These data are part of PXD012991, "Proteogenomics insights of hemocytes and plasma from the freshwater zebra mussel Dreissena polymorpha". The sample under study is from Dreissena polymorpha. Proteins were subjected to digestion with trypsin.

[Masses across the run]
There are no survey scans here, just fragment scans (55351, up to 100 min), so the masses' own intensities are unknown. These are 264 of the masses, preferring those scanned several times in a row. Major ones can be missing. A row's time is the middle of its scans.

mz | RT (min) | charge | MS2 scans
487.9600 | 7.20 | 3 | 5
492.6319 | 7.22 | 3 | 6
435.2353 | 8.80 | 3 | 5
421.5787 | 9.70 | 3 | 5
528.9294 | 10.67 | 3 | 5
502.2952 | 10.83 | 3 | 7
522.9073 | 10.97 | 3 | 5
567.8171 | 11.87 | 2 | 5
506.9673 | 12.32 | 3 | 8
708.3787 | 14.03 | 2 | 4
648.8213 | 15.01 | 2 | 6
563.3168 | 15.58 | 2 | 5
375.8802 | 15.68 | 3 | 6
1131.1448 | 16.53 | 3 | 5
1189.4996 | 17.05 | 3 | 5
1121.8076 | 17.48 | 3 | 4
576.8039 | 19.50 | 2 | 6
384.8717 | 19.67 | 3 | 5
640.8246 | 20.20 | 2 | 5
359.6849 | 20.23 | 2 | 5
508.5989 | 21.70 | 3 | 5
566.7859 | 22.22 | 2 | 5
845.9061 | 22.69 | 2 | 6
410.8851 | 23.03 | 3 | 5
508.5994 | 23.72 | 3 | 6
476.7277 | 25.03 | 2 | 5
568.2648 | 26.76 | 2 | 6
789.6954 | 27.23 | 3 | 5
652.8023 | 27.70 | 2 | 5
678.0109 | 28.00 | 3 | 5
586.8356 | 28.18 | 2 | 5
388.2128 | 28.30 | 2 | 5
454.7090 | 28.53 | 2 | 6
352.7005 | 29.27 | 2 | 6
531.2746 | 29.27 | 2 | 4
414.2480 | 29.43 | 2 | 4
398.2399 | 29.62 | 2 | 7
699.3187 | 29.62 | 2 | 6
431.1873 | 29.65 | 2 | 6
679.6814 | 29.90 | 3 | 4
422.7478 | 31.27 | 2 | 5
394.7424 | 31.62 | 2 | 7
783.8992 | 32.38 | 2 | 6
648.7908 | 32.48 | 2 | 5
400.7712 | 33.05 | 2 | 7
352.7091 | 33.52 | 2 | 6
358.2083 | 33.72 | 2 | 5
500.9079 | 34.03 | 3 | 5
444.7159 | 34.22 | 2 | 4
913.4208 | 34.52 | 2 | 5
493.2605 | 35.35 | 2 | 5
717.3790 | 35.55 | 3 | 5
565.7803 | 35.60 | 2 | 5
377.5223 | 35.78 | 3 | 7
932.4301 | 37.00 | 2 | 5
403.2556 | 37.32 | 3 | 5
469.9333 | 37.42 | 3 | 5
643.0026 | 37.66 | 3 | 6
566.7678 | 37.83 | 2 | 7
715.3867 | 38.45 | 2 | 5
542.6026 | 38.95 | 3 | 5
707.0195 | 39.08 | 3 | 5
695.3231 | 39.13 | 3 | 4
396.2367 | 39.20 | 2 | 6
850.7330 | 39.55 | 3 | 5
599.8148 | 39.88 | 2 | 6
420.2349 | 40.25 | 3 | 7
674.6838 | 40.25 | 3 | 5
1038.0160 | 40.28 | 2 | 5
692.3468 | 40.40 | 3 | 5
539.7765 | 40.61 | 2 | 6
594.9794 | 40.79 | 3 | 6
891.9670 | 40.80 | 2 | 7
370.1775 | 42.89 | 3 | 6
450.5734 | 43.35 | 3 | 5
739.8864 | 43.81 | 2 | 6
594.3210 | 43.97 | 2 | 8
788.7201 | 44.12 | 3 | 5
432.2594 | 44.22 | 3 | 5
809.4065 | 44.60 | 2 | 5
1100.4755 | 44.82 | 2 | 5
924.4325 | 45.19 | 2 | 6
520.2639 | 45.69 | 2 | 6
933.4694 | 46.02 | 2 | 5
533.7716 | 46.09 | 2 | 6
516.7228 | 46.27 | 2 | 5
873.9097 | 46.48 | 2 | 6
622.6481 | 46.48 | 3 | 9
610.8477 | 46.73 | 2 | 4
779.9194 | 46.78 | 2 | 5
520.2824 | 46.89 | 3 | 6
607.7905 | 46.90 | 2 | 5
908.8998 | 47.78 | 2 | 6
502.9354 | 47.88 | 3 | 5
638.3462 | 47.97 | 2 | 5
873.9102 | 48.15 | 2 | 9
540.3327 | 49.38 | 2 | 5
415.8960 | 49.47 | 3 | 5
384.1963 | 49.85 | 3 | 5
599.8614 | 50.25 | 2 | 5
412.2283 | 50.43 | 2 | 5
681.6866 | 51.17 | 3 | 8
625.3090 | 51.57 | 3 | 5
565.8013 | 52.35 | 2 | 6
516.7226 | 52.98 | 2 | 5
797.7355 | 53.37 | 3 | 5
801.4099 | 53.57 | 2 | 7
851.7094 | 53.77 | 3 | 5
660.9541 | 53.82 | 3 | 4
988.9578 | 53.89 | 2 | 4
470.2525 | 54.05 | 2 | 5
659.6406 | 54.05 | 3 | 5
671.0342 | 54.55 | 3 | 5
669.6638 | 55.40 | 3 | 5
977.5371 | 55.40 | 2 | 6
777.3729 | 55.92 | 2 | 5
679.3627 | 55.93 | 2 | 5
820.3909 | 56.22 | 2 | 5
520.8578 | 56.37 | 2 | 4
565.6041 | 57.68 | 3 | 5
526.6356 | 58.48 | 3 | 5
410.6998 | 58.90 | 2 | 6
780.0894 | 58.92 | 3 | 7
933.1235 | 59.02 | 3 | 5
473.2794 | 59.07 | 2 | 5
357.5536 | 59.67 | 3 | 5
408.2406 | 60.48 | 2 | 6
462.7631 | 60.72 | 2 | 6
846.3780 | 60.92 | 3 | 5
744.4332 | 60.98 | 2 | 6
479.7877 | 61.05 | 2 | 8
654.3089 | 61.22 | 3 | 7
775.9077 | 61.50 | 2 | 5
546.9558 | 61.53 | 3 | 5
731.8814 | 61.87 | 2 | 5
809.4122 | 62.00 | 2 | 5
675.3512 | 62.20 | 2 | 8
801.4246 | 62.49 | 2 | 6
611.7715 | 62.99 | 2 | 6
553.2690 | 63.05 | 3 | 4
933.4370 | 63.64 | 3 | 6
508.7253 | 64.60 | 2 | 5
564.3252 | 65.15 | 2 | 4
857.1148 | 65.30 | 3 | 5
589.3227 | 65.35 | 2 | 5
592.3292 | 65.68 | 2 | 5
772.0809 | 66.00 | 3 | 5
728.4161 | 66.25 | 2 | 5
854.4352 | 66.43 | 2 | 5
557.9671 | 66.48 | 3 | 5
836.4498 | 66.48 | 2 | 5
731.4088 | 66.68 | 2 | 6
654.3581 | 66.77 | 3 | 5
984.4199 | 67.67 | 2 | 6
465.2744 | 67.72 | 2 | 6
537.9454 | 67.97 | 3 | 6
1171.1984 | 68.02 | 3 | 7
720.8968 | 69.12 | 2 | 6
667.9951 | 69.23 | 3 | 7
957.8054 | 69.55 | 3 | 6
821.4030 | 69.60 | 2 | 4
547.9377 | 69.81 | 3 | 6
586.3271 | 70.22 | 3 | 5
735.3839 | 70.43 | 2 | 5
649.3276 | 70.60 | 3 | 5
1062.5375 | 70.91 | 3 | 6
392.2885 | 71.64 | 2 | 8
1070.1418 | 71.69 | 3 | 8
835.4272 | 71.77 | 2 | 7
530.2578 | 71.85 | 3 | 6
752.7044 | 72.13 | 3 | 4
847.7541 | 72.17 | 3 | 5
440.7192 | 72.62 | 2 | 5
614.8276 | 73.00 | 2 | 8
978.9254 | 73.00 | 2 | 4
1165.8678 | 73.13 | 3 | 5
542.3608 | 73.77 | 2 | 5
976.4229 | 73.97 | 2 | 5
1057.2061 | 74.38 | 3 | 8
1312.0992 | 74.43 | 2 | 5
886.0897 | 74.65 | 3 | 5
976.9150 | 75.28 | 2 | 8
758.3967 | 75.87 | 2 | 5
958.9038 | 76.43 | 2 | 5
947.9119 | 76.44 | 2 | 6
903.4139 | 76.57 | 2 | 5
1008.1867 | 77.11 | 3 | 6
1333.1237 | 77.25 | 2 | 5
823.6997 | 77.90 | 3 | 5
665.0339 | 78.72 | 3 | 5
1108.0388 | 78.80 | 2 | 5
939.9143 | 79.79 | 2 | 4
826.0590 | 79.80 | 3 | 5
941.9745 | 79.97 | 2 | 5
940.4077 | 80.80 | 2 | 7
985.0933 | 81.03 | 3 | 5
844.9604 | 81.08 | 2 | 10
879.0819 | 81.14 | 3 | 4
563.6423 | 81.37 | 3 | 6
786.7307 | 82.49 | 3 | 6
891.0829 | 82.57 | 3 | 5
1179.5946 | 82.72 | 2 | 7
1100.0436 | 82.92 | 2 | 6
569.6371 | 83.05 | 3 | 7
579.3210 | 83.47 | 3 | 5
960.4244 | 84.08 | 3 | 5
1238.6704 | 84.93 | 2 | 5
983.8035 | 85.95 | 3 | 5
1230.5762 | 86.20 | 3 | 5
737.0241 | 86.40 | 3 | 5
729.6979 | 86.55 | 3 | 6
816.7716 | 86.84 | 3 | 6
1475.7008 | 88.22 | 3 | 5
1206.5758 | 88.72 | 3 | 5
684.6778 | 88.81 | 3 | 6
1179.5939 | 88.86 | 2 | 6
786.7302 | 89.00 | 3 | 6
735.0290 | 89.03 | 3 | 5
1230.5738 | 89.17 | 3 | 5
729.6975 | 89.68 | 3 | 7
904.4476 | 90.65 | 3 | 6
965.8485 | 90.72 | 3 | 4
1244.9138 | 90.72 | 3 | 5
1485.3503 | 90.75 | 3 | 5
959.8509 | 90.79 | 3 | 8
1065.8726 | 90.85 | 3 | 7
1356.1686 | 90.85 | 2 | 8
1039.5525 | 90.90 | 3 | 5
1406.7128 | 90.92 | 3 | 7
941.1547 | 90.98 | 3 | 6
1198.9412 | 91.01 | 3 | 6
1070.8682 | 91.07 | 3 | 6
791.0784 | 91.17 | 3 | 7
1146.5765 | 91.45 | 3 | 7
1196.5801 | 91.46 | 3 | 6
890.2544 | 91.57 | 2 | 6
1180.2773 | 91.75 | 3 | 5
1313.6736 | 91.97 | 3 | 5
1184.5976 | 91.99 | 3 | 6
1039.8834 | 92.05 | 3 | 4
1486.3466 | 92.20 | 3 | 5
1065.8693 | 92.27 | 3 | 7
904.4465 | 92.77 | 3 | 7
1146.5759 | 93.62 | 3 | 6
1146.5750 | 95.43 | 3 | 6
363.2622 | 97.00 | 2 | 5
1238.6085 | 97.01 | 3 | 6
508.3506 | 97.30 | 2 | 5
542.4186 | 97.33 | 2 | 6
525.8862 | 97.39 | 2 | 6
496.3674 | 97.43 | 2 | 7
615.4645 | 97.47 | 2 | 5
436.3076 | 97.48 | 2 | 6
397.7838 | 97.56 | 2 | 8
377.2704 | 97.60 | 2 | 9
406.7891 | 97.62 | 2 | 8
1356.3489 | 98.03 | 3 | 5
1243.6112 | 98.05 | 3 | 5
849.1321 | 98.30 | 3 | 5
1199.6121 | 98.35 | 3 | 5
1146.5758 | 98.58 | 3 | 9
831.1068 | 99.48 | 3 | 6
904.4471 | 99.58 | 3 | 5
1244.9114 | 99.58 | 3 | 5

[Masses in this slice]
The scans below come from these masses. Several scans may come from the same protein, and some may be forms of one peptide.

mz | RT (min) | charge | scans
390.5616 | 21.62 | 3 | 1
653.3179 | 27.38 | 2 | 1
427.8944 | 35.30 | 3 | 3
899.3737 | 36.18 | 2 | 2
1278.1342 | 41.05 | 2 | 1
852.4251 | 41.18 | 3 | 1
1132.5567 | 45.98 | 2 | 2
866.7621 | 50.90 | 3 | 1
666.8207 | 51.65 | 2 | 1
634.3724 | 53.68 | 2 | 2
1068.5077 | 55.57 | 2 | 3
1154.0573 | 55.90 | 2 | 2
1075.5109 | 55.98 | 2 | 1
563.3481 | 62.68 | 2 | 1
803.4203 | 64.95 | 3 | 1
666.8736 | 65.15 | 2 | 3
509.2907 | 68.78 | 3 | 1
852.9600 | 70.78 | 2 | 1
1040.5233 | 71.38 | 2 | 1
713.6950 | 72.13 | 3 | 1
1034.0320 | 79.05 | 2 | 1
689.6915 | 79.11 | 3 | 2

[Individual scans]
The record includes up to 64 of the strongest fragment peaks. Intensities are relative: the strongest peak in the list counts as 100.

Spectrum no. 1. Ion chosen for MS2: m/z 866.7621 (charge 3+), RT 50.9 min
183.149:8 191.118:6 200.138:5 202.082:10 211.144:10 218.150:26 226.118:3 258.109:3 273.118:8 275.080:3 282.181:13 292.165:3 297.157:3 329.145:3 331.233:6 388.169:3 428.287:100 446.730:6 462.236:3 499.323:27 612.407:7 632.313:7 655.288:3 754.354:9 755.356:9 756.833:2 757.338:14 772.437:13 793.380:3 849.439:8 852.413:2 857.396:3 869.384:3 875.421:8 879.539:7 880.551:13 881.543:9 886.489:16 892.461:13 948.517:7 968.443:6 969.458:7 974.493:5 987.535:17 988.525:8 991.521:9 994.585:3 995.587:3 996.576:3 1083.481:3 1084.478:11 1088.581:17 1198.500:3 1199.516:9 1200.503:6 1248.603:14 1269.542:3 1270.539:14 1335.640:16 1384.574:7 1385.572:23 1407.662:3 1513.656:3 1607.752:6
Putative peptide: YKK[Carbamyl]TDNVVSNASC[Carbamidomethyl]TTNC[Carbamidomethyl]LAPLAK (prob. 80%); YK[Carbamyl]KTDNVVSNASC[Carbamidomethyl]TTNC[Carbamidomethyl]LAPLAK (prob. 10%)
From: Glyceraldehyde-3-phosphate dehydrogenase (DPMN_123012, A0A9D4GTI0)
Annotated peaks for the leading candidate: 428.287 is y4, 499.323 is y5, 218.150 is y2, 1088.581 is y10, 987.535 is y9, 1335.640 is y12, 886.489 is y8, 1248.603 is y11, 282.181 is LAP internal, 892.461 is b7, 772.437 is y7, 202.082 is SN internal, 211.144 is PL internal, 991.521 is b8, 183.149 is PL-CO internal, 875.421 is b7-NH3, 273.118 is SNA internal, 612.407 is y6, 632.313 is b11²⁺, 1607.752 is y15, 446.730 is b7²⁺, 331.233 is y3, 974.493 is b8-NH3, 200.138 is y2-H2O, 292.165 is b2, 793.380 is b6, 329.145 is DNV internal, 275.080 is NC[Carbamidomethyl] internal

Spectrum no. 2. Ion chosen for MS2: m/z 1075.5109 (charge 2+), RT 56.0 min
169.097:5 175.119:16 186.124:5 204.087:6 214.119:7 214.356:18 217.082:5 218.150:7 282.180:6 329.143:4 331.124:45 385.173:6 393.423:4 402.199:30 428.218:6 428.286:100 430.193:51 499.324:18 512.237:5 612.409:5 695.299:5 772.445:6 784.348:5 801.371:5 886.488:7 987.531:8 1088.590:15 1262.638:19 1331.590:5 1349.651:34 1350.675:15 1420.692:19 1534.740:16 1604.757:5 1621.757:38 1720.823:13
Putative peptide: TDNVVSNASC[Propionamide]TTNC[Carbamidomethyl]LAPLAK (prob. 90%)
From: Glyceraldehyde-3-phosphate dehydrogenase (DPMN_123012, A0A9D4GTI0)
Annotated peaks: 428.286 is y4, 430.193 is b4, 331.124 is b3, 1621.757 is y15, 1349.651 is y12, 402.199 is a4, 1262.638 is y11, 1420.692 is y13, 499.324 is y5, 1534.740 is y14, 1088.590 is y10, 1720.823 is y16, 987.531 is y9, 218.150 is y2, 214.119 is NV internal, 886.488 is y8, 282.180 is LAP internal, 772.445 is y7, 1604.757 is y15-NH3, 801.371 is b8, 612.409 is y6, 217.082 is b2, 784.348 is b8-NH3, 169.097 is AP internal, 512.237 is b5-NH3, 186.124 is NV-CO internal, 329.143 is DNV internal

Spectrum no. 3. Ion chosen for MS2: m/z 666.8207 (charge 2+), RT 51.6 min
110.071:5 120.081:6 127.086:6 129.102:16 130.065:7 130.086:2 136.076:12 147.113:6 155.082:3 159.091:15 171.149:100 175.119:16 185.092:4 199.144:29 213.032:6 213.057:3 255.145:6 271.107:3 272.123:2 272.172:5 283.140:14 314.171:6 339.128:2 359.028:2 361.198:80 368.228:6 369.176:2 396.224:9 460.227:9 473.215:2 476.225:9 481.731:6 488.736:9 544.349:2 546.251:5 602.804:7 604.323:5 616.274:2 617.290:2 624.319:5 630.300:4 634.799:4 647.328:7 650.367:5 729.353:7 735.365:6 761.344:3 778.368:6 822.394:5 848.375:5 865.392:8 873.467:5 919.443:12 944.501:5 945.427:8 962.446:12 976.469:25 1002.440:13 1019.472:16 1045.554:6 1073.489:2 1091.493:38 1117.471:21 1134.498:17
Putative peptide: VVDGPSMK[Carbamyl]DWR (prob. 90%)
From: Glyceraldehyde-3-phosphate dehydrogenase (DPMN_123012, A0A9D4GTI0)
Annotated peaks: 171.149 is a2, 361.198 is y2, 199.144 is b2, 1117.471 is y9-NH3, 1134.498 is y9, 1019.472 is y8, 175.119 is y1, 159.091 is immonium W, 1002.440 is y8-NH3, 962.446 is y7, 476.225 is y3, 865.392 is y6, 945.427 is y7-NH3, 647.328 is y4, 127.086 is GP-CO internal, 778.368 is y5, 481.731 is y7²⁺, 314.171 is b3, 848.375 is y6-NH3, 185.092 is PS internal, 630.300 is y4-NH3, 155.082 is GP internal, 761.344 is y5-NH3, 369.176 is VDGP internal, 473.215 is y7-NH3²⁺, 617.290 is y10²⁺, 272.123 is VDG internal

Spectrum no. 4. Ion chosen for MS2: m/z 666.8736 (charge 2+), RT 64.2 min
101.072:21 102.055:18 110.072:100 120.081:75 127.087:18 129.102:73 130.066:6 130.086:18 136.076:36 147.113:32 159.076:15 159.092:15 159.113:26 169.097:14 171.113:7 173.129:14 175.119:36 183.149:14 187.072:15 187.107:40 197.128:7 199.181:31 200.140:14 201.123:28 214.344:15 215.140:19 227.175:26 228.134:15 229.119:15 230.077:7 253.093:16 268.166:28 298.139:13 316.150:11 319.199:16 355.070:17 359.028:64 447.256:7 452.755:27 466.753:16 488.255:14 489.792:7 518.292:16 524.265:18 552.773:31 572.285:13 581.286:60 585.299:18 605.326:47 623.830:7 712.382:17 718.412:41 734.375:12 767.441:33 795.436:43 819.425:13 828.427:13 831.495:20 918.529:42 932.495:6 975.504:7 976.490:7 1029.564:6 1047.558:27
Putative peptide: VSVESLLSAQTAK (prob. 99%)
From: mRNA m(6)A methyltransferase (DPMN_070589, A0A9D3Z6G5)
Annotated peaks: 129.102 is y1-H2O, 605.326 is y6, 918.529 is y9, 718.412 is y7, 187.107 is b2, 147.113 is y1, 268.166 is b3-H2O, 201.123 is y2-NH3, 1047.558 is y10, 159.113 is a2, 101.072 is immonium Q, 831.495 is y8, 102.055 is immonium E, 130.086 is y1-NH3, 319.199 is y3, 518.292 is y5, 169.097 is b2-H2O, 200.140 is y2-H2O, 298.139 is SVE-H2O internal, 316.150 is SVE internal, 447.256 is y4, 1029.564 is y10-H2O

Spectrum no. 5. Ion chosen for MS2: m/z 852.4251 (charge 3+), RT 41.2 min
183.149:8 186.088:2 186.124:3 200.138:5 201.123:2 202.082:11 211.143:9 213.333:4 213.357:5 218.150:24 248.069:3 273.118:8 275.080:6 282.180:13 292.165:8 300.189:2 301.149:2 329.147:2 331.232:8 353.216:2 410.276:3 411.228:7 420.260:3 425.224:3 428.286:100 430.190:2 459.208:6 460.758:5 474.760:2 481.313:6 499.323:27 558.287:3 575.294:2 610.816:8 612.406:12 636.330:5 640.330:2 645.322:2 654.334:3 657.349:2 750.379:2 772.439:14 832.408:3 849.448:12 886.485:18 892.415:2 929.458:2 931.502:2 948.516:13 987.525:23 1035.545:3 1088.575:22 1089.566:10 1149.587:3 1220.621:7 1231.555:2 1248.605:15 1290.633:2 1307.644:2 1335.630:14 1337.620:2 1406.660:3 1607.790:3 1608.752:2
Against scan 2, this peptide measures about 405.25 Da heavier. Shared peaks include that scan's y2, y4, y5, y6, y7, y8, y9 and y10.
Putative peptide: YKKTDNVVSNASC[Carbamidomethyl]TTNC[Carbamidomethyl]LAPLAK (prob. 99%)
From: Glyceraldehyde-3-phosphate dehydrogenase (DPMN_123012, A0A9D4GTI0)
Annotated peaks: 428.286 is y4, 499.323 is y5, 218.150 is y2, 987.525 is y9, 1088.575 is y10, 886.485 is y8, 1248.605 is y11, 772.439 is y7, 1335.630 is y12, 948.516 is b8, 282.180 is LAP internal, 612.406 is y6, 849.448 is b7, 202.082 is SN internal, 211.143 is PL internal, 331.232 is y3, 273.118 is SNA internal, 183.149 is PL-CO internal, 292.165 is b2, 610.816 is b11²⁺, 1220.621 is b11, 275.080 is NC[Carbamidomethyl] internal, 200.138 is y2-H2O, 636.330 is b5, 1035.545 is b9, 248.069 is SC[Carbamidomethyl] internal, 654.334 is b12²⁺, 425.224 is b7²⁺, 420.260 is b3, 1406.660 is y13, 1149.587 is b10, 410.276 is y4-H2O, 832.408 is b7-NH3, 474.760 is b8²⁺, 1307.644 is b12, 329.147 is DNV internal, 750.379 is b6, 186.088 is NA internal, 430.190 is TDNV internal, 353.216 is APLA internal, 301.149 is VSN internal, 892.415 is b16²⁺, 1290.633 is b12-NH3, 645.322 is b12-H2O²⁺, 201.123 is y2-NH3, 575.294 is b10²⁺

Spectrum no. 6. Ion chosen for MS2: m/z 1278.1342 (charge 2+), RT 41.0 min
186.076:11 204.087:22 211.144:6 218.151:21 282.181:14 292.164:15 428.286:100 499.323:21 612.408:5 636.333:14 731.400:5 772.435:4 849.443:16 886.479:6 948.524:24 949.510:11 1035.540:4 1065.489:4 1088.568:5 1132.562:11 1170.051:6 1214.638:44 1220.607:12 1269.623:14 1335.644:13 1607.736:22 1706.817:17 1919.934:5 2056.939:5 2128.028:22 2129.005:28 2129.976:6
The same neutral mass as scan 5, at another charge and at about the same time. Shared peaks include scan 5's y2, y4, y5, y6, y7, y8, y10 and y12.
Putative peptide: YKKTDNVVSNASC[Carbamidomethyl]TTNC[Carbamidomethyl]LAPLAK (prob. 99%)
From: Glyceraldehyde-3-phosphate dehydrogenase (DPMN_123012, A0A9D4GTI0)
Annotated peaks: 428.286 is y4, 948.524 is b8, 1607.736 is y15, 499.323 is y5, 218.151 is y2, 1706.817 is y16, 849.443 is b7, 292.164 is b2, 636.333 is b5, 282.181 is LAP internal, 1269.623 is parent-NH3²⁺, 1335.644 is y12, 1220.607 is b11, 1132.562 is y21²⁺, 211.144 is PL internal, 886.479 is y8, 2056.939 is b18, 612.408 is y6, 1088.568 is y10, 1919.934 is y18, 772.435 is y7, 1035.540 is b9

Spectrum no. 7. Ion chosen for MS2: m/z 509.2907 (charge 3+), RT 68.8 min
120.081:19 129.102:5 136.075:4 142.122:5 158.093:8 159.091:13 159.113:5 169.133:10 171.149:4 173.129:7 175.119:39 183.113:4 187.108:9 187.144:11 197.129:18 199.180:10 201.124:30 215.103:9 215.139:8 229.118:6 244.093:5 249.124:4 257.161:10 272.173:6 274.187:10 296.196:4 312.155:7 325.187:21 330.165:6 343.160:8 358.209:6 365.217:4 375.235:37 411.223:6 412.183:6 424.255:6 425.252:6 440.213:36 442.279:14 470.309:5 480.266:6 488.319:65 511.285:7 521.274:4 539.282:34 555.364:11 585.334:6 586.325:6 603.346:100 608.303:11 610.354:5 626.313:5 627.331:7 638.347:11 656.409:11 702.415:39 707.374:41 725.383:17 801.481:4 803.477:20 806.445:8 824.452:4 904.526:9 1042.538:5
Putative peptide: VPVQDVSVVDLTVR (prob. 98%)
From: Glyceraldehyde-3-phosphate dehydrogenase (DPMN_123012, A0A9D4GTI0)
Annotated peaks: 603.346 is y5, 488.319 is y4, 707.374 is b7-H2O, 702.415 is y6, 175.119 is y1, 375.235 is y3, 440.213 is PVQD internal, 539.282 is b5, 201.124 is TV internal, 325.187 is PVQ internal, 197.129 is b2, 725.383 is b7, 187.144 is LT-CO internal, 638.347 is b6, 169.133 is a2, 257.161 is y2-NH3, 274.187 is y2, 187.108 is VS internal, 215.103 is DV internal, 158.093 is y1-NH3, 343.160 is VQD internal, 806.445 is b8-H2O, 215.139 is LT internal, 173.129 is TV-CO internal, 312.155 is DLT-H2O internal, 511.285 is a5, 358.209 is y3-NH3, 424.255 is b4, 585.334 is y5-H2O, 229.118 is DL internal, 586.325 is y5-NH3, 330.165 is DLT internal, 244.093 is QD internal, 626.313 is PVQDVS internal, 470.309 is y4-H2O, 610.354 is a6, 159.113 is VS-CO internal, 801.481 is y7, 296.196 is b3, 824.452 is b8, 183.113 is TV-H2O internal, 521.274 is b5-H2O

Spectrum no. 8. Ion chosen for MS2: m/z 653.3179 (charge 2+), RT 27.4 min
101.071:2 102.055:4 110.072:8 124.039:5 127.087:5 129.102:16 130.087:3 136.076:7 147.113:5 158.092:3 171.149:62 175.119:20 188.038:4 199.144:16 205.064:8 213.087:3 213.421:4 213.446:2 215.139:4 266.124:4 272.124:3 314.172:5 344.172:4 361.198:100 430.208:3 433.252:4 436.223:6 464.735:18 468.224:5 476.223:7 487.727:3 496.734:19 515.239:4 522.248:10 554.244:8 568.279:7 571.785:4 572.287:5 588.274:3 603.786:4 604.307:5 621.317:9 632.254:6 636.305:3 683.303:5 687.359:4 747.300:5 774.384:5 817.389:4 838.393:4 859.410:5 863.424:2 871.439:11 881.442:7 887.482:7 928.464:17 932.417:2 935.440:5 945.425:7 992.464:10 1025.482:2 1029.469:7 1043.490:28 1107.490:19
Compared with scan 3, this peptide measures about 27.01 Da lighter. The peaks in common include scan 3's b2, b3, y1, y2 and y3. Shifted by that mass, divided by the ion's charge: scan 3's y6 to 838.393, y7 to 935.440, y7²⁺ to 468.224, y8 to 992.464, y9 to 1107.490.
Putative peptide: VVDGPSM[Oxidation]KDWR (prob. 99%)
From: Glyceraldehyde-3-phosphate dehydrogenase (DPMN_123012, A0A9D4GTI0)
Annotated peaks: 361.198 is y2, 171.149 is a2, 1043.490 is y9-CH4SO, 175.119 is y1, 496.734 is y8²⁺, 1107.490 is y9, 464.735 is y8-CH4SO²⁺, 928.464 is y8-CH4SO, 199.144 is b2, 871.439 is y7-CH4SO, 992.464 is y8, 522.248 is y9-CH4SO²⁺, 621.317 is parent-CH4SO²⁺, 554.244 is y9²⁺, 476.223 is y3, 945.425 is b9, 436.223 is y7-CH4SO²⁺, 468.224 is y7²⁺, 935.440 is y7, 572.287 is y10-CH4SO²⁺ M+1, 774.384 is y6-CH4SO, 314.172 is b3, 571.785 is y10-CH4SO²⁺, 344.172 is y2-NH3, 687.359 is y5-CH4SO, 838.393 is y6, 603.786 is y10²⁺, 487.727 is y8-H2O²⁺, 158.092 is y1-NH3, 430.208 is KDW internal, 272.124 is VDG internal

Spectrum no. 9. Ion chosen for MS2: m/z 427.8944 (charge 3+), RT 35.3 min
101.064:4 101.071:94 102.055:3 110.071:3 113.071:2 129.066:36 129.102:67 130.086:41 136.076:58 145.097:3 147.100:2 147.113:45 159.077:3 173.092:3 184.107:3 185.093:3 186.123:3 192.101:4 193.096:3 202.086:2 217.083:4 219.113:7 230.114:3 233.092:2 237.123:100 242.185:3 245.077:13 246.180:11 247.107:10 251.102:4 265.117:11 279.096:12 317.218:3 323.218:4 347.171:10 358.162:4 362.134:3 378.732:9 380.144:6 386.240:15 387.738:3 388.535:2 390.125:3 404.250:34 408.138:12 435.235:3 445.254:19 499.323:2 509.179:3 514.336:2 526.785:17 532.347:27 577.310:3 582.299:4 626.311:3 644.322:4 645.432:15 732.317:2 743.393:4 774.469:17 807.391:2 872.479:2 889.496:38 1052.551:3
Putative peptide: GATYDEIKSAVK (prob. 99%)
From: Glyceraldehyde-3-phosphate dehydrogenase (DPMN_123012, A0A9D4GTI0)
Annotated peaks: 237.123 is TY-CO internal, 101.071 is a2, 129.102 is y1-H2O, 136.076 is immonium Y, 147.113 is y1, 130.086 is y1-NH3, 889.496 is y8, 129.066 is b2, 404.250 is y4, 532.347 is y5, 445.254 is y8²⁺, 526.785 is y9²⁺, 774.469 is y7, 386.240 is y4-H2O, 645.432 is y6, 245.077 is DE internal, 408.138 is YDE internal, 279.096 is YD internal, 246.180 is y2, 265.117 is TY internal, 247.107 is TY-H2O internal, 378.732 is y7-H2O²⁺, 380.144 is TYD internal, 323.218 is y6²⁺, 251.102 is YD-CO internal, 217.083 is DE-CO internal, 358.162 is DEI internal, 1052.551 is y9, 387.738 is y7²⁺, 145.097 is AT-CO internal, 362.134 is TYD-H2O internal, 230.114 is b3, 159.077 is SA internal, 577.310 is y10²⁺, 102.055 is immonium E, 317.218 is y3, 242.185 is IK internal, 173.092 is AT internal, 514.336 is y5-H2O, 872.479 is y8-NH3, 732.317 is b7-H2O

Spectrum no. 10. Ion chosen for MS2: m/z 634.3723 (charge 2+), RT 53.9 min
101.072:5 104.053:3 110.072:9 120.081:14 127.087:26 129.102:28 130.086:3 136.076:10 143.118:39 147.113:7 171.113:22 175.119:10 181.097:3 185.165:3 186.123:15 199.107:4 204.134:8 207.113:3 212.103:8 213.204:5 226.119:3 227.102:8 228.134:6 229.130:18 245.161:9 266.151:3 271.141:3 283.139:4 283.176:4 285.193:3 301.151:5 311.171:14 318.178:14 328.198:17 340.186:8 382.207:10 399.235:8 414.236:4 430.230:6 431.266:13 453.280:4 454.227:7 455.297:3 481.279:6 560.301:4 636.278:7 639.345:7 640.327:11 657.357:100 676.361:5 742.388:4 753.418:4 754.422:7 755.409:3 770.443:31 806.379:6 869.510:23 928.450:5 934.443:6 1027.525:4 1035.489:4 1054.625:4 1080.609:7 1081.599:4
Putative peptide: AVGK[Carbamyl]VIPELNGK (prob. 90%)
From: Glyceraldehyde-3-phosphate dehydrogenase (DPMN_123012, A0A9D4GTI0)
Annotated peaks: 657.357 is y6, 143.118 is a2, 770.443 is y7, 129.102 is y1-H2O, 869.510 is y8, 171.113 is b2, 229.130 is GK[Carbamyl] internal, 328.198 is VGK[Carbamyl] internal, 186.123 is y2-H2O, 318.178 is y3, 431.266 is y4, 640.327 is y6-NH3, 382.207 is b4-NH3, 204.134 is y2, 399.235 is b4, 340.186 is IPE internal, 227.102 is PE internal, 147.113 is y1, 454.227 is PELN internal, 1080.609 is y10-NH3, 639.345 is y6-H2O, 228.134 is b3, 481.279 is b5-NH3, 301.151 is y3-NH3, 753.418 is y7-NH3, 414.236 is y4-NH3, 199.107 is PE-CO internal, 560.301 is y5, 130.086 is y1-NH3

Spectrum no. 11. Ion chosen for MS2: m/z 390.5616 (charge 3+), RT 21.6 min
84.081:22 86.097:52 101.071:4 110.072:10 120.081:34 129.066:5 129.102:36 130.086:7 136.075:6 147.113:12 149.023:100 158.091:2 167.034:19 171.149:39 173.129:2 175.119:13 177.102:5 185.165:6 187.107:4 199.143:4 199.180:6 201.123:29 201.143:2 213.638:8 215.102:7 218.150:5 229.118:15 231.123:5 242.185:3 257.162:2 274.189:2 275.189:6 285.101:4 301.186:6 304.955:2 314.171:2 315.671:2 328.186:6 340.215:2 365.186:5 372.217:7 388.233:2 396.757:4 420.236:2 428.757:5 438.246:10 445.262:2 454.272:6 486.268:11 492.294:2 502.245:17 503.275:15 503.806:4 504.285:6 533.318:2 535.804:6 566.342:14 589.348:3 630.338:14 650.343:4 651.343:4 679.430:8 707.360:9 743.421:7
Putative peptide: VVDLIKHM[Oxidation]AK (prob. 99%)
From: Glyceraldehyde-3-phosphate dehydrogenase (DPMN_123012, A0A9D4GTI0)
Annotated peaks: 86.097 is immonium L/I, 171.149 is a2, 129.102 is y1-H2O, 201.123 is y2-NH3, 84.081 is immonium K-NH3, 502.245 is y4, 503.275 is b9-H2O²⁺, 566.342 is y5-CH4SO, 630.338 is y5, 147.113 is y1, 486.268 is y8²⁺, 110.072 is immonium H, 438.246 is y4-CH4SO, 679.430 is y6-CH4SO, 372.217 is y6²⁺, 130.086 is y1-NH3, 743.421 is y6, 328.186 is VDL internal, 535.804 is y9²⁺, 454.272 is y8-CH4SO²⁺, 301.186 is y3-CH4SO, 365.186 is y3, 428.757 is y7²⁺, 218.150 is y2, 199.143 is b2, 503.806 is y9-CH4SO²⁺, 396.757 is y7-CH4SO²⁺, 314.171 is b3, 315.671 is y5²⁺, 340.215 is y6-CH4SO²⁺

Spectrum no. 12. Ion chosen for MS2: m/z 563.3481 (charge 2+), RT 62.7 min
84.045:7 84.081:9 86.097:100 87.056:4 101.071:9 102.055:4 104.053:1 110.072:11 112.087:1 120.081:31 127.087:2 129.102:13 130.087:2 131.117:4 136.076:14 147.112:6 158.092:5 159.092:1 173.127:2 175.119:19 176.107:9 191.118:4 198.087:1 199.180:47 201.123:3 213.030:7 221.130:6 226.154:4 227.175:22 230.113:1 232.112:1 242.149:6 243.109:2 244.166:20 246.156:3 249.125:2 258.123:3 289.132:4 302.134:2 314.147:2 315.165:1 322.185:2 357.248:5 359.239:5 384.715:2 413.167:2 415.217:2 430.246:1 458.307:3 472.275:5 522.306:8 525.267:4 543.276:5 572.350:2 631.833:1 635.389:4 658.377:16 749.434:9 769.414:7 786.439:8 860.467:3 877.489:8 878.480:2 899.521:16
Putative peptide: LIIQSVDLPK (prob. 99%)
From: mRNA m(6)A methyltransferase (DPMN_070589, A0A9D3Z6G5)
Annotated peaks: 86.097 is immonium L/I, 199.180 is a2, 227.175 is b2, 244.166 is y2, 658.377 is y6, 899.521 is y8, 129.102 is y1-H2O, 84.081 is immonium K-NH3, 101.071 is immonium Q, 786.439 is y7, 84.045 is immonium Q-NH3, 769.414 is y7-NH3, 242.149 is IQ internal, 147.112 is y1, 472.275 is y4, 357.248 is y3, 226.154 is y2-H2O, 130.087 is y1-NH3, 302.134 is SVD internal, 384.715 is y7-H2O²⁺, 415.217 is SVDL internal, 315.165 is QSV internal

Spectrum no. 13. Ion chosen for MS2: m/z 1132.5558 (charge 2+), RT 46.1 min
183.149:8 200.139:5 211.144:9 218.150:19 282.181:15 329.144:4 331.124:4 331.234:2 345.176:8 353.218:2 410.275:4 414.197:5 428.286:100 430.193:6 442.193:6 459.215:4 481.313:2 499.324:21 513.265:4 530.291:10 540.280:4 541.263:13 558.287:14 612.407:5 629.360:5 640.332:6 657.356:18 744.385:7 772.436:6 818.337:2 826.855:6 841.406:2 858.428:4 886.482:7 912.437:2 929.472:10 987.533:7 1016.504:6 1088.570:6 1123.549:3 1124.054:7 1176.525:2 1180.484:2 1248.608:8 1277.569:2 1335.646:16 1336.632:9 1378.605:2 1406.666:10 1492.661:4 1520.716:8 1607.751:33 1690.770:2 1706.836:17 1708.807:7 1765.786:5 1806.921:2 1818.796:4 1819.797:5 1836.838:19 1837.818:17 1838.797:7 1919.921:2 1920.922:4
Relative to scan 5, this peptide measures about 291.16 Da lighter. Shared peaks include that scan's y6, y7, y8, y9, y10, y11, y12 and y13. Shifted by that mass: that scan's b5 to 345.176 (b3 here), b6 to 459.215 (b4 here), b7 to 558.287 (b5 here), b8 to 657.356 (b6 here), b9 to 744.385 (b7 here).
Putative peptide: KTDNVVSNASC[Carbamidomethyl]TTNC[Carbamidomethyl]LAPLAK (prob. 99%)
From: Glyceraldehyde-3-phosphate dehydrogenase (DPMN_123012, A0A9D4GTI0)
Annotated peaks: 428.286 is y4, 1607.751 is y15, 499.324 is y5, 1836.838 is b17, 218.150 is y2, 657.356 is b6, 1706.836 is y16, 1335.646 is y12, 282.181 is LAP internal, 558.287 is b5, 541.263 is b5-NH3, 929.472 is b9, 530.291 is a5, 1406.666 is y13, 211.144 is PL internal, 183.149 is PL-CO internal, 1520.716 is y14, 345.176 is b3, 1248.608 is y11, 1124.054 is parent-NH3²⁺, 886.482 is y8, 744.385 is b7, 987.533 is y9, 1088.570 is y10, 640.332 is b6-NH3, 826.855 is b15²⁺, 442.193 is b4-NH3, 1016.504 is b10, 772.436 is y7, 430.193 is TDNV internal, 1765.786 is b16, 629.360 is a6, 200.139 is y2-H2O, 1819.797 is b17-NH3, 612.407 is y6, 459.215 is b4, 1920.922 is y18 M+1, 329.144 is DNV internal, 858.428 is b8, 331.124 is TDN internal, 540.280 is b5-H2O, 1492.661 is b14, 410.275 is y4-H2O, 1818.796 is b17-H2O, 1123.549 is parent-H2O²⁺, 1176.525 is b11, 1919.921 is y18, 331.234 is y3, 1378.605 is b13, 1277.569 is b12, 841.406 is b8-NH3, 818.337 is b15-NH3²⁺, 353.218 is APLA internal, 912.437 is b9-NH3

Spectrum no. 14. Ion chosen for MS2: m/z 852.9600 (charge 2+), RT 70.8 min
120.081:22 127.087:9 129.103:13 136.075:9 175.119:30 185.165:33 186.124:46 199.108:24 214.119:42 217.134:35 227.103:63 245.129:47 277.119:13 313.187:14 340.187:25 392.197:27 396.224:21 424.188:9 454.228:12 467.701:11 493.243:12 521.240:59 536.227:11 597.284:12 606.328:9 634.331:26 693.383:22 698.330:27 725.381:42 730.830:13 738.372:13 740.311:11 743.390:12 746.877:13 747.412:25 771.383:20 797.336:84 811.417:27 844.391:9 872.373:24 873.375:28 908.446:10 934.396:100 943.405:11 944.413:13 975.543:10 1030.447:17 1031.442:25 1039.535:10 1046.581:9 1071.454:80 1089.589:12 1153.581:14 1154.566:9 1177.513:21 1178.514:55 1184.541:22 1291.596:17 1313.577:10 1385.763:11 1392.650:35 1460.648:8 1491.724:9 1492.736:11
Putative peptide: VIPELNGK[Carbamyl]LTGM[Oxidation]AFR (prob. 40%)
From: Glyceraldehyde-3-phosphate dehydrogenase (DPMN_123012, A0A9D4GTI0), if the peptide is right
Annotated peaks: 185.165 is a2, 175.119 is y1, 698.330 is y6, 811.417 is y7, 634.331 is y6-CH4SO, 747.412 is y7-CH4SO, 120.081 is immonium F, 1153.581 is y10, 746.877 is y13²⁺, 738.372 is y13-NH3²⁺, 597.284 is y5, 1089.589 is y10-CH4SO, 975.543 is y9-CH4SO, 1039.535 is y9

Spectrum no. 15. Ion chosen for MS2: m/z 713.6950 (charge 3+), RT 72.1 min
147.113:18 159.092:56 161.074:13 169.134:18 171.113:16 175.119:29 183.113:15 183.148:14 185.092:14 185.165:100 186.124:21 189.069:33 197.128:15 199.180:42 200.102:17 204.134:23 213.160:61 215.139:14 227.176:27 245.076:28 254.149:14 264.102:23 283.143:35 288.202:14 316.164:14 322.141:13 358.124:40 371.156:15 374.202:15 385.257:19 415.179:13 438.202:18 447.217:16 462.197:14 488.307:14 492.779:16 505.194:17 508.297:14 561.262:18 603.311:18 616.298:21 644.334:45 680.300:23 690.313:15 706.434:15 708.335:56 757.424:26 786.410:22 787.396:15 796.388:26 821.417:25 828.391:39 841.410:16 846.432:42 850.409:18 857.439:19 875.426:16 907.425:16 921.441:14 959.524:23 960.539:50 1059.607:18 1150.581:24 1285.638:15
Putative peptide: no reliable match

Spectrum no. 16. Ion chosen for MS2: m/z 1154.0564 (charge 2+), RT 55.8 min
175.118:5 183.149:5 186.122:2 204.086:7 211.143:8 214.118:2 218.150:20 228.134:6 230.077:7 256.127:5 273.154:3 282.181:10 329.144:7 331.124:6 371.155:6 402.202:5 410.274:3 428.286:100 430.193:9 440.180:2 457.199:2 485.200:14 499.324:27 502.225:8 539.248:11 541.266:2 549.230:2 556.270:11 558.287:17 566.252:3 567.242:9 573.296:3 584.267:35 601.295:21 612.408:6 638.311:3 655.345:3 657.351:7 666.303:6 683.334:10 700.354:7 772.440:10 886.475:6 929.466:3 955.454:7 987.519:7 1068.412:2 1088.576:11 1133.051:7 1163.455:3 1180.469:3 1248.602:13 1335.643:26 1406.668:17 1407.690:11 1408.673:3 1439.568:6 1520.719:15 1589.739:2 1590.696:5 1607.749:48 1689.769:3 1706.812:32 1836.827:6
Relative to scan 13, this peptide measures about 43.00 Da heavier. The peaks in common include that scan's y9, y10, y11, y12, y13, y14, y15 and y16. Shifted by that mass: scan 13's b4 to 502.225, b5 to 601.295, b6 to 700.354.
Putative peptide: K[Carbamyl]TDNVVSNASC[Carbamidomethyl]TTNC[Carbamidomethyl]LAPLAK (prob. 85%); [Carbamyl]-KTDNVVSNASC[Carbamidomethyl]TTNC[Carbamidomethyl]LAPLAK (prob. 5%)
From: Glyceraldehyde-3-phosphate dehydrogenase (DPMN_123012, A0A9D4GTI0)
Annotated peaks for the leading candidate: 428.286 is y4, 1607.749 is y15, 584.267 is b5-NH3, 1706.812 is y16, 499.324 is y5, 1335.643 is y12, 601.295 is b5, 218.150 is y2, 1406.668 is y13, 1520.719 is y14, 485.200 is b4-NH3, 1248.602 is y11, 1088.576 is y10, 282.181 is LAP internal, 683.334 is b6-NH3, 772.440 is y7, 430.193 is TDNV internal, 502.225 is b4, 211.143 is PL internal, 230.077 is DN internal, 955.454 is b9-NH3, 987.519 is y9, 329.144 is DNV internal, 700.354 is b6, 886.475 is y8, 612.408 is y6, 371.155 is b3-NH3, 331.124 is TDN internal, 183.149 is PL-CO internal, 256.127 is b2-NH3, 573.296 is a5, 273.154 is b2, 1689.769 is y16-NH3, 410.274 is y4-H2O, 214.118 is NV internal, 1589.739 is y15-H2O, 186.122 is NV-CO internal

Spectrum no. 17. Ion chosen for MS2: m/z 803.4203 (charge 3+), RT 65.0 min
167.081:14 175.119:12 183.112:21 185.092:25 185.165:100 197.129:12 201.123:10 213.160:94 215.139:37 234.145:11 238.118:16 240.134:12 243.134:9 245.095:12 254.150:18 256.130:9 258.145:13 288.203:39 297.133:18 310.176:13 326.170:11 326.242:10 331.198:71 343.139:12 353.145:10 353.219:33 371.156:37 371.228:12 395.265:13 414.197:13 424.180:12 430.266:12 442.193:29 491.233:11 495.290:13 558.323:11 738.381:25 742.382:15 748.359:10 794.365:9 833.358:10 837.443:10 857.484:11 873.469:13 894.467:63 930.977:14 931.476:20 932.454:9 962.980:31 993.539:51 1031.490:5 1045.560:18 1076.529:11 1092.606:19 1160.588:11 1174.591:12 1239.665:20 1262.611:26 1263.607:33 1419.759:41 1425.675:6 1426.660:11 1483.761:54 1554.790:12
Putative peptide: VIISAPSADAPM[Oxidation]FVVGVNEGKYK (prob. 99%)
From: Glyceraldehyde-3-phosphate dehydrogenase (DPMN_123012, A0A9D4GTI0)
Annotated peaks: 185.165 is a2, 213.160 is b2, 894.467 is y8, 1483.761 is y13, 993.539 is y9, 1419.759 is y13-CH4SO, 371.156 is PSAD internal, 962.980 is y18²⁺, 442.193 is PSADA internal, 738.381 is y6, 931.476 is y18-CH4SO²⁺ M+1, 1239.665 is y11, 1092.606 is y10, 238.118 is SAP-H2O internal, 742.382 is y13²⁺, 930.977 is y18-CH4SO²⁺, 495.290 is y4, 310.176 is y2, 395.265 is b4-H2O, 1554.790 is y14, 491.233 is PM[Oxidation]FV internal, 326.242 is b3, 837.443 is y7, 256.130 is SAP internal

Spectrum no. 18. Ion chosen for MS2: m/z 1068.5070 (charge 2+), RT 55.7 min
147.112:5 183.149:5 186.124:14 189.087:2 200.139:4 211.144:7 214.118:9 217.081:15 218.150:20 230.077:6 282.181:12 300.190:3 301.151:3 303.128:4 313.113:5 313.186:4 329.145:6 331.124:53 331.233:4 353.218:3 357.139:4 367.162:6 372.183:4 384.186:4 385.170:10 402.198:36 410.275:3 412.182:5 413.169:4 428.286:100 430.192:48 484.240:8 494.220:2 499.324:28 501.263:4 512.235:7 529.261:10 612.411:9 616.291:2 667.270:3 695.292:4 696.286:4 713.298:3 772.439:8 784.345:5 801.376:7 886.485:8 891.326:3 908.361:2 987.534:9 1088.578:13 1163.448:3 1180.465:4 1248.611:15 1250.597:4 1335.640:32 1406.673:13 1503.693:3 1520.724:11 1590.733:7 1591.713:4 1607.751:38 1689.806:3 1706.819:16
Compared with scan 2, the neutral mass is about 14.01 Da lighter. Shared peaks include that scan's y2, y4, y5, y6, y7, y8, y9 and y10. Shifted by that mass: that scan's y11 to 1248.611, y12 to 1335.640, y13 to 1406.673, y14 to 1520.724, y15 to 1607.751.
Putative peptide: TDNVVSNASC[Carbamidomethyl]TTNC[Carbamidomethyl]LAPLAK (prob. 99%)
From: Glyceraldehyde-3-phosphate dehydrogenase (DPMN_123012, A0A9D4GTI0)
Annotated peaks: 428.286 is y4, 331.124 is b3, 430.192 is b4, 1607.751 is y15, 402.198 is a4, 1335.640 is y12, 499.324 is y5, 218.150 is y2, 1706.819 is y16, 217.081 is b2, 1248.611 is y11, 186.124 is NV-CO internal, 1088.578 is y10, 1406.673 is y13, 282.181 is LAP internal, 1520.724 is y14, 529.261 is b5, 987.534 is y9, 214.118 is NV internal, 612.411 is y6, 886.485 is y8, 772.439 is y7, 211.144 is PL internal, 1590.733 is y15-NH3, 801.376 is b8, 512.235 is b5-NH3, 329.145 is DNV internal, 230.077 is DN internal, 183.149 is PL-CO internal, 412.182 is b4-H2O, 147.112 is y1, 784.345 is b8-NH3, 313.113 is b3-H2O, 303.128 is a3, 501.263 is a5, 313.186 is NVV internal, 413.169 is b4-NH3, 331.233 is y3, 200.139 is y2-H2O, 1689.806 is y16-NH3, 410.275 is y4-H2O, 1503.693 is y14-NH3, 301.151 is VSN internal, 353.218 is APLA internal, 189.087 is a2, 616.291 is b6

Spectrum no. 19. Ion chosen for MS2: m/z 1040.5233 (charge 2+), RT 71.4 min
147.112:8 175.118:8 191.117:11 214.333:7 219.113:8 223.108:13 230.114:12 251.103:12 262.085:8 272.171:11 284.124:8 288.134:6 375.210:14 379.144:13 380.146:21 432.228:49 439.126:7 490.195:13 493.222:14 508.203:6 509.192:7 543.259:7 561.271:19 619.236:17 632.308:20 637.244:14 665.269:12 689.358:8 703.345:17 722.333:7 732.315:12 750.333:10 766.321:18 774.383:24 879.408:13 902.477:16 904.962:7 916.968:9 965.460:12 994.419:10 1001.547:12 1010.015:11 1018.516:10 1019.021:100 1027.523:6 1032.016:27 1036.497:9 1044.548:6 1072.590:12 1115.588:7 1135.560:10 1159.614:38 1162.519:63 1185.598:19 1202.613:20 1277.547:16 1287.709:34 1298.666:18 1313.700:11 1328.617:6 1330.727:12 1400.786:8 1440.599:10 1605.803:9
Against scan 9, this peptide measures about 798.37 Da heavier. Shared peaks include scan 9's b3 and y1. Moved by the same mass: that scan's y2 to 1044.548 (y10 here), y3 to 1115.588 (y11 here), y4 to 1202.613 (y12 here), y5 to 1330.727 (y13 here).
Putative peptide: GATYDEIKSAVK[Carbamyl]AAAEGPMK (prob. 85%)
From: Glyceraldehyde-3-phosphate dehydrogenase (DPMN_123012, A0A9D4GTI0)
Annotated peaks: 432.228 is y4, 1032.016 is parent-NH3²⁺, 774.383 is y8, 380.146 is TYD internal, 632.308 is y6, 1202.613 is y12, 561.271 is y5, 1185.598 is y12-NH3, 703.345 is y7, 619.236 is b6-H2O, 375.210 is y3, 637.244 is b6, 490.195 is b5-H2O, 1330.727 is y13, 965.460 is b9, 732.315 is b7-H2O, 230.114 is b3, 1313.700 is y13-NH3, 750.333 is b7, 1135.560 is b11, 916.968 is y17-H2O²⁺, 1036.497 is b10, 689.358 is b13²⁺, 147.112 is y1, 284.124 is EGP internal, 722.333 is a7, 1115.588 is y11, 543.259 is y5-H2O, 509.192 is TYDE internal, 508.203 is b5, 1027.523 is y10-NH3, 1044.548 is y10

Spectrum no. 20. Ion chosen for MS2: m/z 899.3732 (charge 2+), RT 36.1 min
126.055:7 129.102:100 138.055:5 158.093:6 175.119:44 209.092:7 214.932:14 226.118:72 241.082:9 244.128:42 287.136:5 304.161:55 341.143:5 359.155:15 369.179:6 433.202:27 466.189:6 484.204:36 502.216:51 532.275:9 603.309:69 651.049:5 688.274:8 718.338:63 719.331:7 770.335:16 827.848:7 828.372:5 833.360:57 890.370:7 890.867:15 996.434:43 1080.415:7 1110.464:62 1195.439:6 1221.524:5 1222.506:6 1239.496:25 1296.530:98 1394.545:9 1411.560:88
Putative peptide: [Acetyl]-TDKDGENYDDAVEER (prob. 99%)
From: Histone-binding protein RBBP4-like N-terminal domain-containing protein (DPMN_054108, A0A9D4CNW6)
Annotated peaks: 1296.530 is y11, 1411.560 is y12, 603.309 is y5, 718.338 is y6, 1110.464 is y9, 833.360 is y7, 304.161 is y2, 502.216 is b4, 175.119 is y1, 996.434 is y8, 244.128 is DK internal, 484.204 is b4-H2O, 433.202 is y3, 1239.496 is y10, 770.335 is y13²⁺, 359.155 is DKD internal, 890.867 is parent-NH3²⁺, 1394.545 is y12-NH3, 241.082 is b2-H2O, 532.275 is y4, 688.274 is b6, 827.848 is y14²⁺, 890.370 is parent-H2O²⁺, 1080.415 is b9, 369.179 is b3-H2O, 1222.506 is y10-NH3, 1195.439 is b10, 158.093 is y1-NH3, 1221.524 is y10-H2O, 287.136 is y2-NH3

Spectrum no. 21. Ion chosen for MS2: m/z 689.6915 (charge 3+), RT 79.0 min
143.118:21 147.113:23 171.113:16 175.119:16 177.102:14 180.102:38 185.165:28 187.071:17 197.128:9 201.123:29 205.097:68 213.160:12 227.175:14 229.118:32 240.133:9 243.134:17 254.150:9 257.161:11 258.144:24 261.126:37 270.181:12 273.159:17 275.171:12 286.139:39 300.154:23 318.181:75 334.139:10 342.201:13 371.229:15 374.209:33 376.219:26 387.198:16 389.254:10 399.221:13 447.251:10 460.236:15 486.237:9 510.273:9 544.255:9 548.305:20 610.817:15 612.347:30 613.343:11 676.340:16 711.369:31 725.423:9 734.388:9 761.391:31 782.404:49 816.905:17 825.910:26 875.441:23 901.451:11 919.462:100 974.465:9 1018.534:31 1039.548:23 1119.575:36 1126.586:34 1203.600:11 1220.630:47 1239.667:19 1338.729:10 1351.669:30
Putative peptide: FGIVEGLMTTVHAYTATQK (prob. 99%)
From: Glyceraldehyde-3-phosphate dehydrogenase (DPMN_123012, A0A9D4GTI0)
Annotated peaks: 919.462 is y8, 318.181 is b3, 205.097 is b2, 782.404 is y7, 1220.630 is y11, 286.139 is VEG internal, 180.102 is y3-NH3²⁺, 1119.575 is y10, 229.118 is VE internal, 711.369 is y6, 1018.534 is y9, 761.391 is y14²⁺, 1351.669 is y12, 201.123 is TV internal, 185.165 is IV-CO internal, 825.910 is y15²⁺, 376.219 is y3, 258.144 is y2-NH3, 875.441 is y16²⁺, 300.154 is EGL internal, 147.113 is y1, 143.118 is GI-CO internal, 548.305 is y5, 187.071 is EG internal, 816.905 is y15-H2O²⁺, 676.340 is y12²⁺, 171.113 is GI internal, 460.236 is y8²⁺, 610.817 is y11²⁺, 177.102 is a2, 399.221 is GIVE internal, 342.201 is IVE internal, 270.181 is GIV internal, 275.171 is y2, 213.160 is IV internal, 257.161 is y2-H2O, 901.451 is y8-H2O, 1203.600 is y11-NH3, 447.251 is y4
Apparently also in the isolation window: LM[Oxidation]LLLEVISGEQLPKPDR (3+, m/z 689.72): 175.119 is y1, 261.126 is b2, 374.209 is b3, 387.198 is y3, 612.347 is y5, 1039.548 is y9, 1126.586 is y10, 1239.667 is y11, 1338.729 is y12

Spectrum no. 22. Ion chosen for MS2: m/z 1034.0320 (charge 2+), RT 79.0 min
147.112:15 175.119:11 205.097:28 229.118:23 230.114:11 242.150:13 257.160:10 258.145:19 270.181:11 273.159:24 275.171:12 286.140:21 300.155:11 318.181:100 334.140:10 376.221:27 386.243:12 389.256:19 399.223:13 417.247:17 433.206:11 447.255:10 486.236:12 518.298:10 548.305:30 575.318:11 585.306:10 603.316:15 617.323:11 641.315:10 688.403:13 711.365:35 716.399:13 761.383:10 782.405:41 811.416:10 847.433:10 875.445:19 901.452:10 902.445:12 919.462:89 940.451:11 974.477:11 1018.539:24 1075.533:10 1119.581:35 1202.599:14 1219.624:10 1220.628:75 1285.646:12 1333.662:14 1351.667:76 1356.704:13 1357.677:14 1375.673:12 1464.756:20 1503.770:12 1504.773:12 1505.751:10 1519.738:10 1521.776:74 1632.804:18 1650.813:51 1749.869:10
Same neutral mass as scan 21, in a different charge state and at about the same time. The peaks in common include scan 21's y7, y8, y9, y10, y11, y12, y14²⁺ and y16²⁺.
Putative peptide: FGIVEGLMTTVHAYTATQK (prob. 99%)
From: Glyceraldehyde-3-phosphate dehydrogenase (DPMN_123012, A0A9D4GTI0)
Annotated peaks: 318.181 is b3, 919.462 is y8, 1351.667 is y12, 1220.628 is y11, 1521.776 is y14, 1650.813 is y15, 782.405 is y7, 1119.581 is y10, 711.365 is y6, 548.305 is y5, 205.097 is b2, 376.221 is y3, 1018.539 is y9, 229.118 is VE internal, 286.140 is VEG internal, 1464.756 is y13, 258.145 is y2-NH3, 875.445 is y16²⁺, 389.256 is a4, 1632.804 is y15-H2O, 417.247 is b4, 147.112 is y1, 603.316 is b6, 1202.599 is y11-H2O, 1333.662 is y12-H2O, 399.223 is GIVE internal, 688.403 is a7, 1356.704 is b13, 716.399 is b7, 902.445 is y8-NH3, 1504.773 is y14-H2O M+1, 1503.770 is y14-H2O, 275.171 is y2, 1285.646 is b12, 575.318 is a6, 300.155 is EGL internal, 270.181 is GIV internal, 230.114 is TQ internal, 585.306 is b6-H2O, 1749.869 is y16, 257.160 is y2-H2O, 1519.738 is b14, 901.452 is y8-H2O, 761.383 is y14²⁺, 447.255 is y4, 334.140 is MTT internal, 847.433 is b8

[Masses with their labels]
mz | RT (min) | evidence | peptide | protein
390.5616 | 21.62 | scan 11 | VVDLIKHM[Oxidation]AK | Glyceraldehyde-3-phosphate dehydrogenase (A0A9D4GTI0)
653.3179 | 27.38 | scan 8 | VVDGPSM[Oxidation]KDWR | Glyceraldehyde-3-phosphate dehydrogenase (A0A9D4GTI0)
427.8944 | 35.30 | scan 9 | GATYDEIKSAVK | Glyceraldehyde-3-phosphate dehydrogenase (A0A9D4GTI0)
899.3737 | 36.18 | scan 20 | [Acetyl]-TDKDGENYDDAVEER | Histone-binding protein RBBP4-like N-terminal domain-containing protein (A0A9D4CNW6)
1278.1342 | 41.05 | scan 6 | YKKTDNVVSNASC[Carbamidomethyl]TTNC[Carbamidomethyl]LAPLAK | Glyceraldehyde-3-phosphate dehydrogenase (A0A9D4GTI0)
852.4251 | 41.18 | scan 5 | YKKTDNVVSNASC[Carbamidomethyl]TTNC[Carbamidomethyl]LAPLAK | Glyceraldehyde-3-phosphate dehydrogenase (A0A9D4GTI0)
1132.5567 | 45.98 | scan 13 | KTDNVVSNASC[Carbamidomethyl]TTNC[Carbamidomethyl]LAPLAK | Glyceraldehyde-3-phosphate dehydrogenase (A0A9D4GTI0)
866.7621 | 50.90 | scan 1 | YKK[Carbamyl]TDNVVSNASC[Carbamidomethyl]TTNC[Carbamidomethyl]LAPLAK (site uncertain) | Glyceraldehyde-3-phosphate dehydrogenase (A0A9D4GTI0)
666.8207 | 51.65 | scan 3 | VVDGPSMK[Carbamyl]DWR | Glyceraldehyde-3-phosphate dehydrogenase (A0A9D4GTI0)
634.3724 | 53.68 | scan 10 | AVGK[Carbamyl]VIPELNGK | Glyceraldehyde-3-phosphate dehydrogenase (A0A9D4GTI0)
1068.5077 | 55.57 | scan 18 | TDNVVSNASC[Carbamidomethyl]TTNC[Carbamidomethyl]LAPLAK | Glyceraldehyde-3-phosphate dehydrogenase (A0A9D4GTI0)
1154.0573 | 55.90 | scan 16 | K[Carbamyl]TDNVVSNASC[Carbamidomethyl]TTNC[Carbamidomethyl]LAPLAK (site uncertain) | Glyceraldehyde-3-phosphate dehydrogenase (A0A9D4GTI0)
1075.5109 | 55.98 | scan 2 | TDNVVSNASC[Propionamide]TTNC[Carbamidomethyl]LAPLAK | Glyceraldehyde-3-phosphate dehydrogenase (A0A9D4GTI0)
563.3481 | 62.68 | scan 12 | LIIQSVDLPK | mRNA m(6)A methyltransferase (A0A9D3Z6G5)
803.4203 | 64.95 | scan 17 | VIISAPSADAPM[Oxidation]FVVGVNEGKYK | Glyceraldehyde-3-phosphate dehydrogenase (A0A9D4GTI0)
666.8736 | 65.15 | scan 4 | VSVESLLSAQTAK | mRNA m(6)A methyltransferase (A0A9D3Z6G5)
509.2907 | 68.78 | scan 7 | VPVQDVSVVDLTVR | Glyceraldehyde-3-phosphate dehydrogenase (A0A9D4GTI0)
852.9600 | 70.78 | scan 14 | VIPELNGK[Carbamyl]LTGM[Oxidation]AFR (only a guess) | Glyceraldehyde-3-phosphate dehydrogenase (A0A9D4GTI0), if the peptide is right
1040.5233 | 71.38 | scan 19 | GATYDEIKSAVK[Carbamyl]AAAEGPMK | Glyceraldehyde-3-phosphate dehydrogenase (A0A9D4GTI0)
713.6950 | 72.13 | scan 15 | no label | -
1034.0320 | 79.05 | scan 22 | FGIVEGLMTTVHAYTATQK | Glyceraldehyde-3-phosphate dehydrogenase (A0A9D4GTI0)
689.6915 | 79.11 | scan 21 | FGIVEGLMTTVHAYTATQK | Glyceraldehyde-3-phosphate dehydrogenase (A0A9D4GTI0)

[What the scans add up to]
- Scans 1, 2, 3, 5, 6, 7, 8, 9, 10, 11, 13, 16, 17, 18, 19, 21 and 22: 11 peptides of Glyceraldehyde-3-phosphate dehydrogenase (DPMN_123012, A0A9D4GTI0). These scans cover residues 119-162, 168-197, 216-227, 235-248, 252-271 and 324-333 of its 337 residues. Scan 14 may belong here too.
- Scans 4 and 12: 2 peptides of mRNA m(6)A methyltransferase (DPMN_070589, A0A9D3Z6G5). These scans cover residues 158-167 and 201-213 of its 551 residues.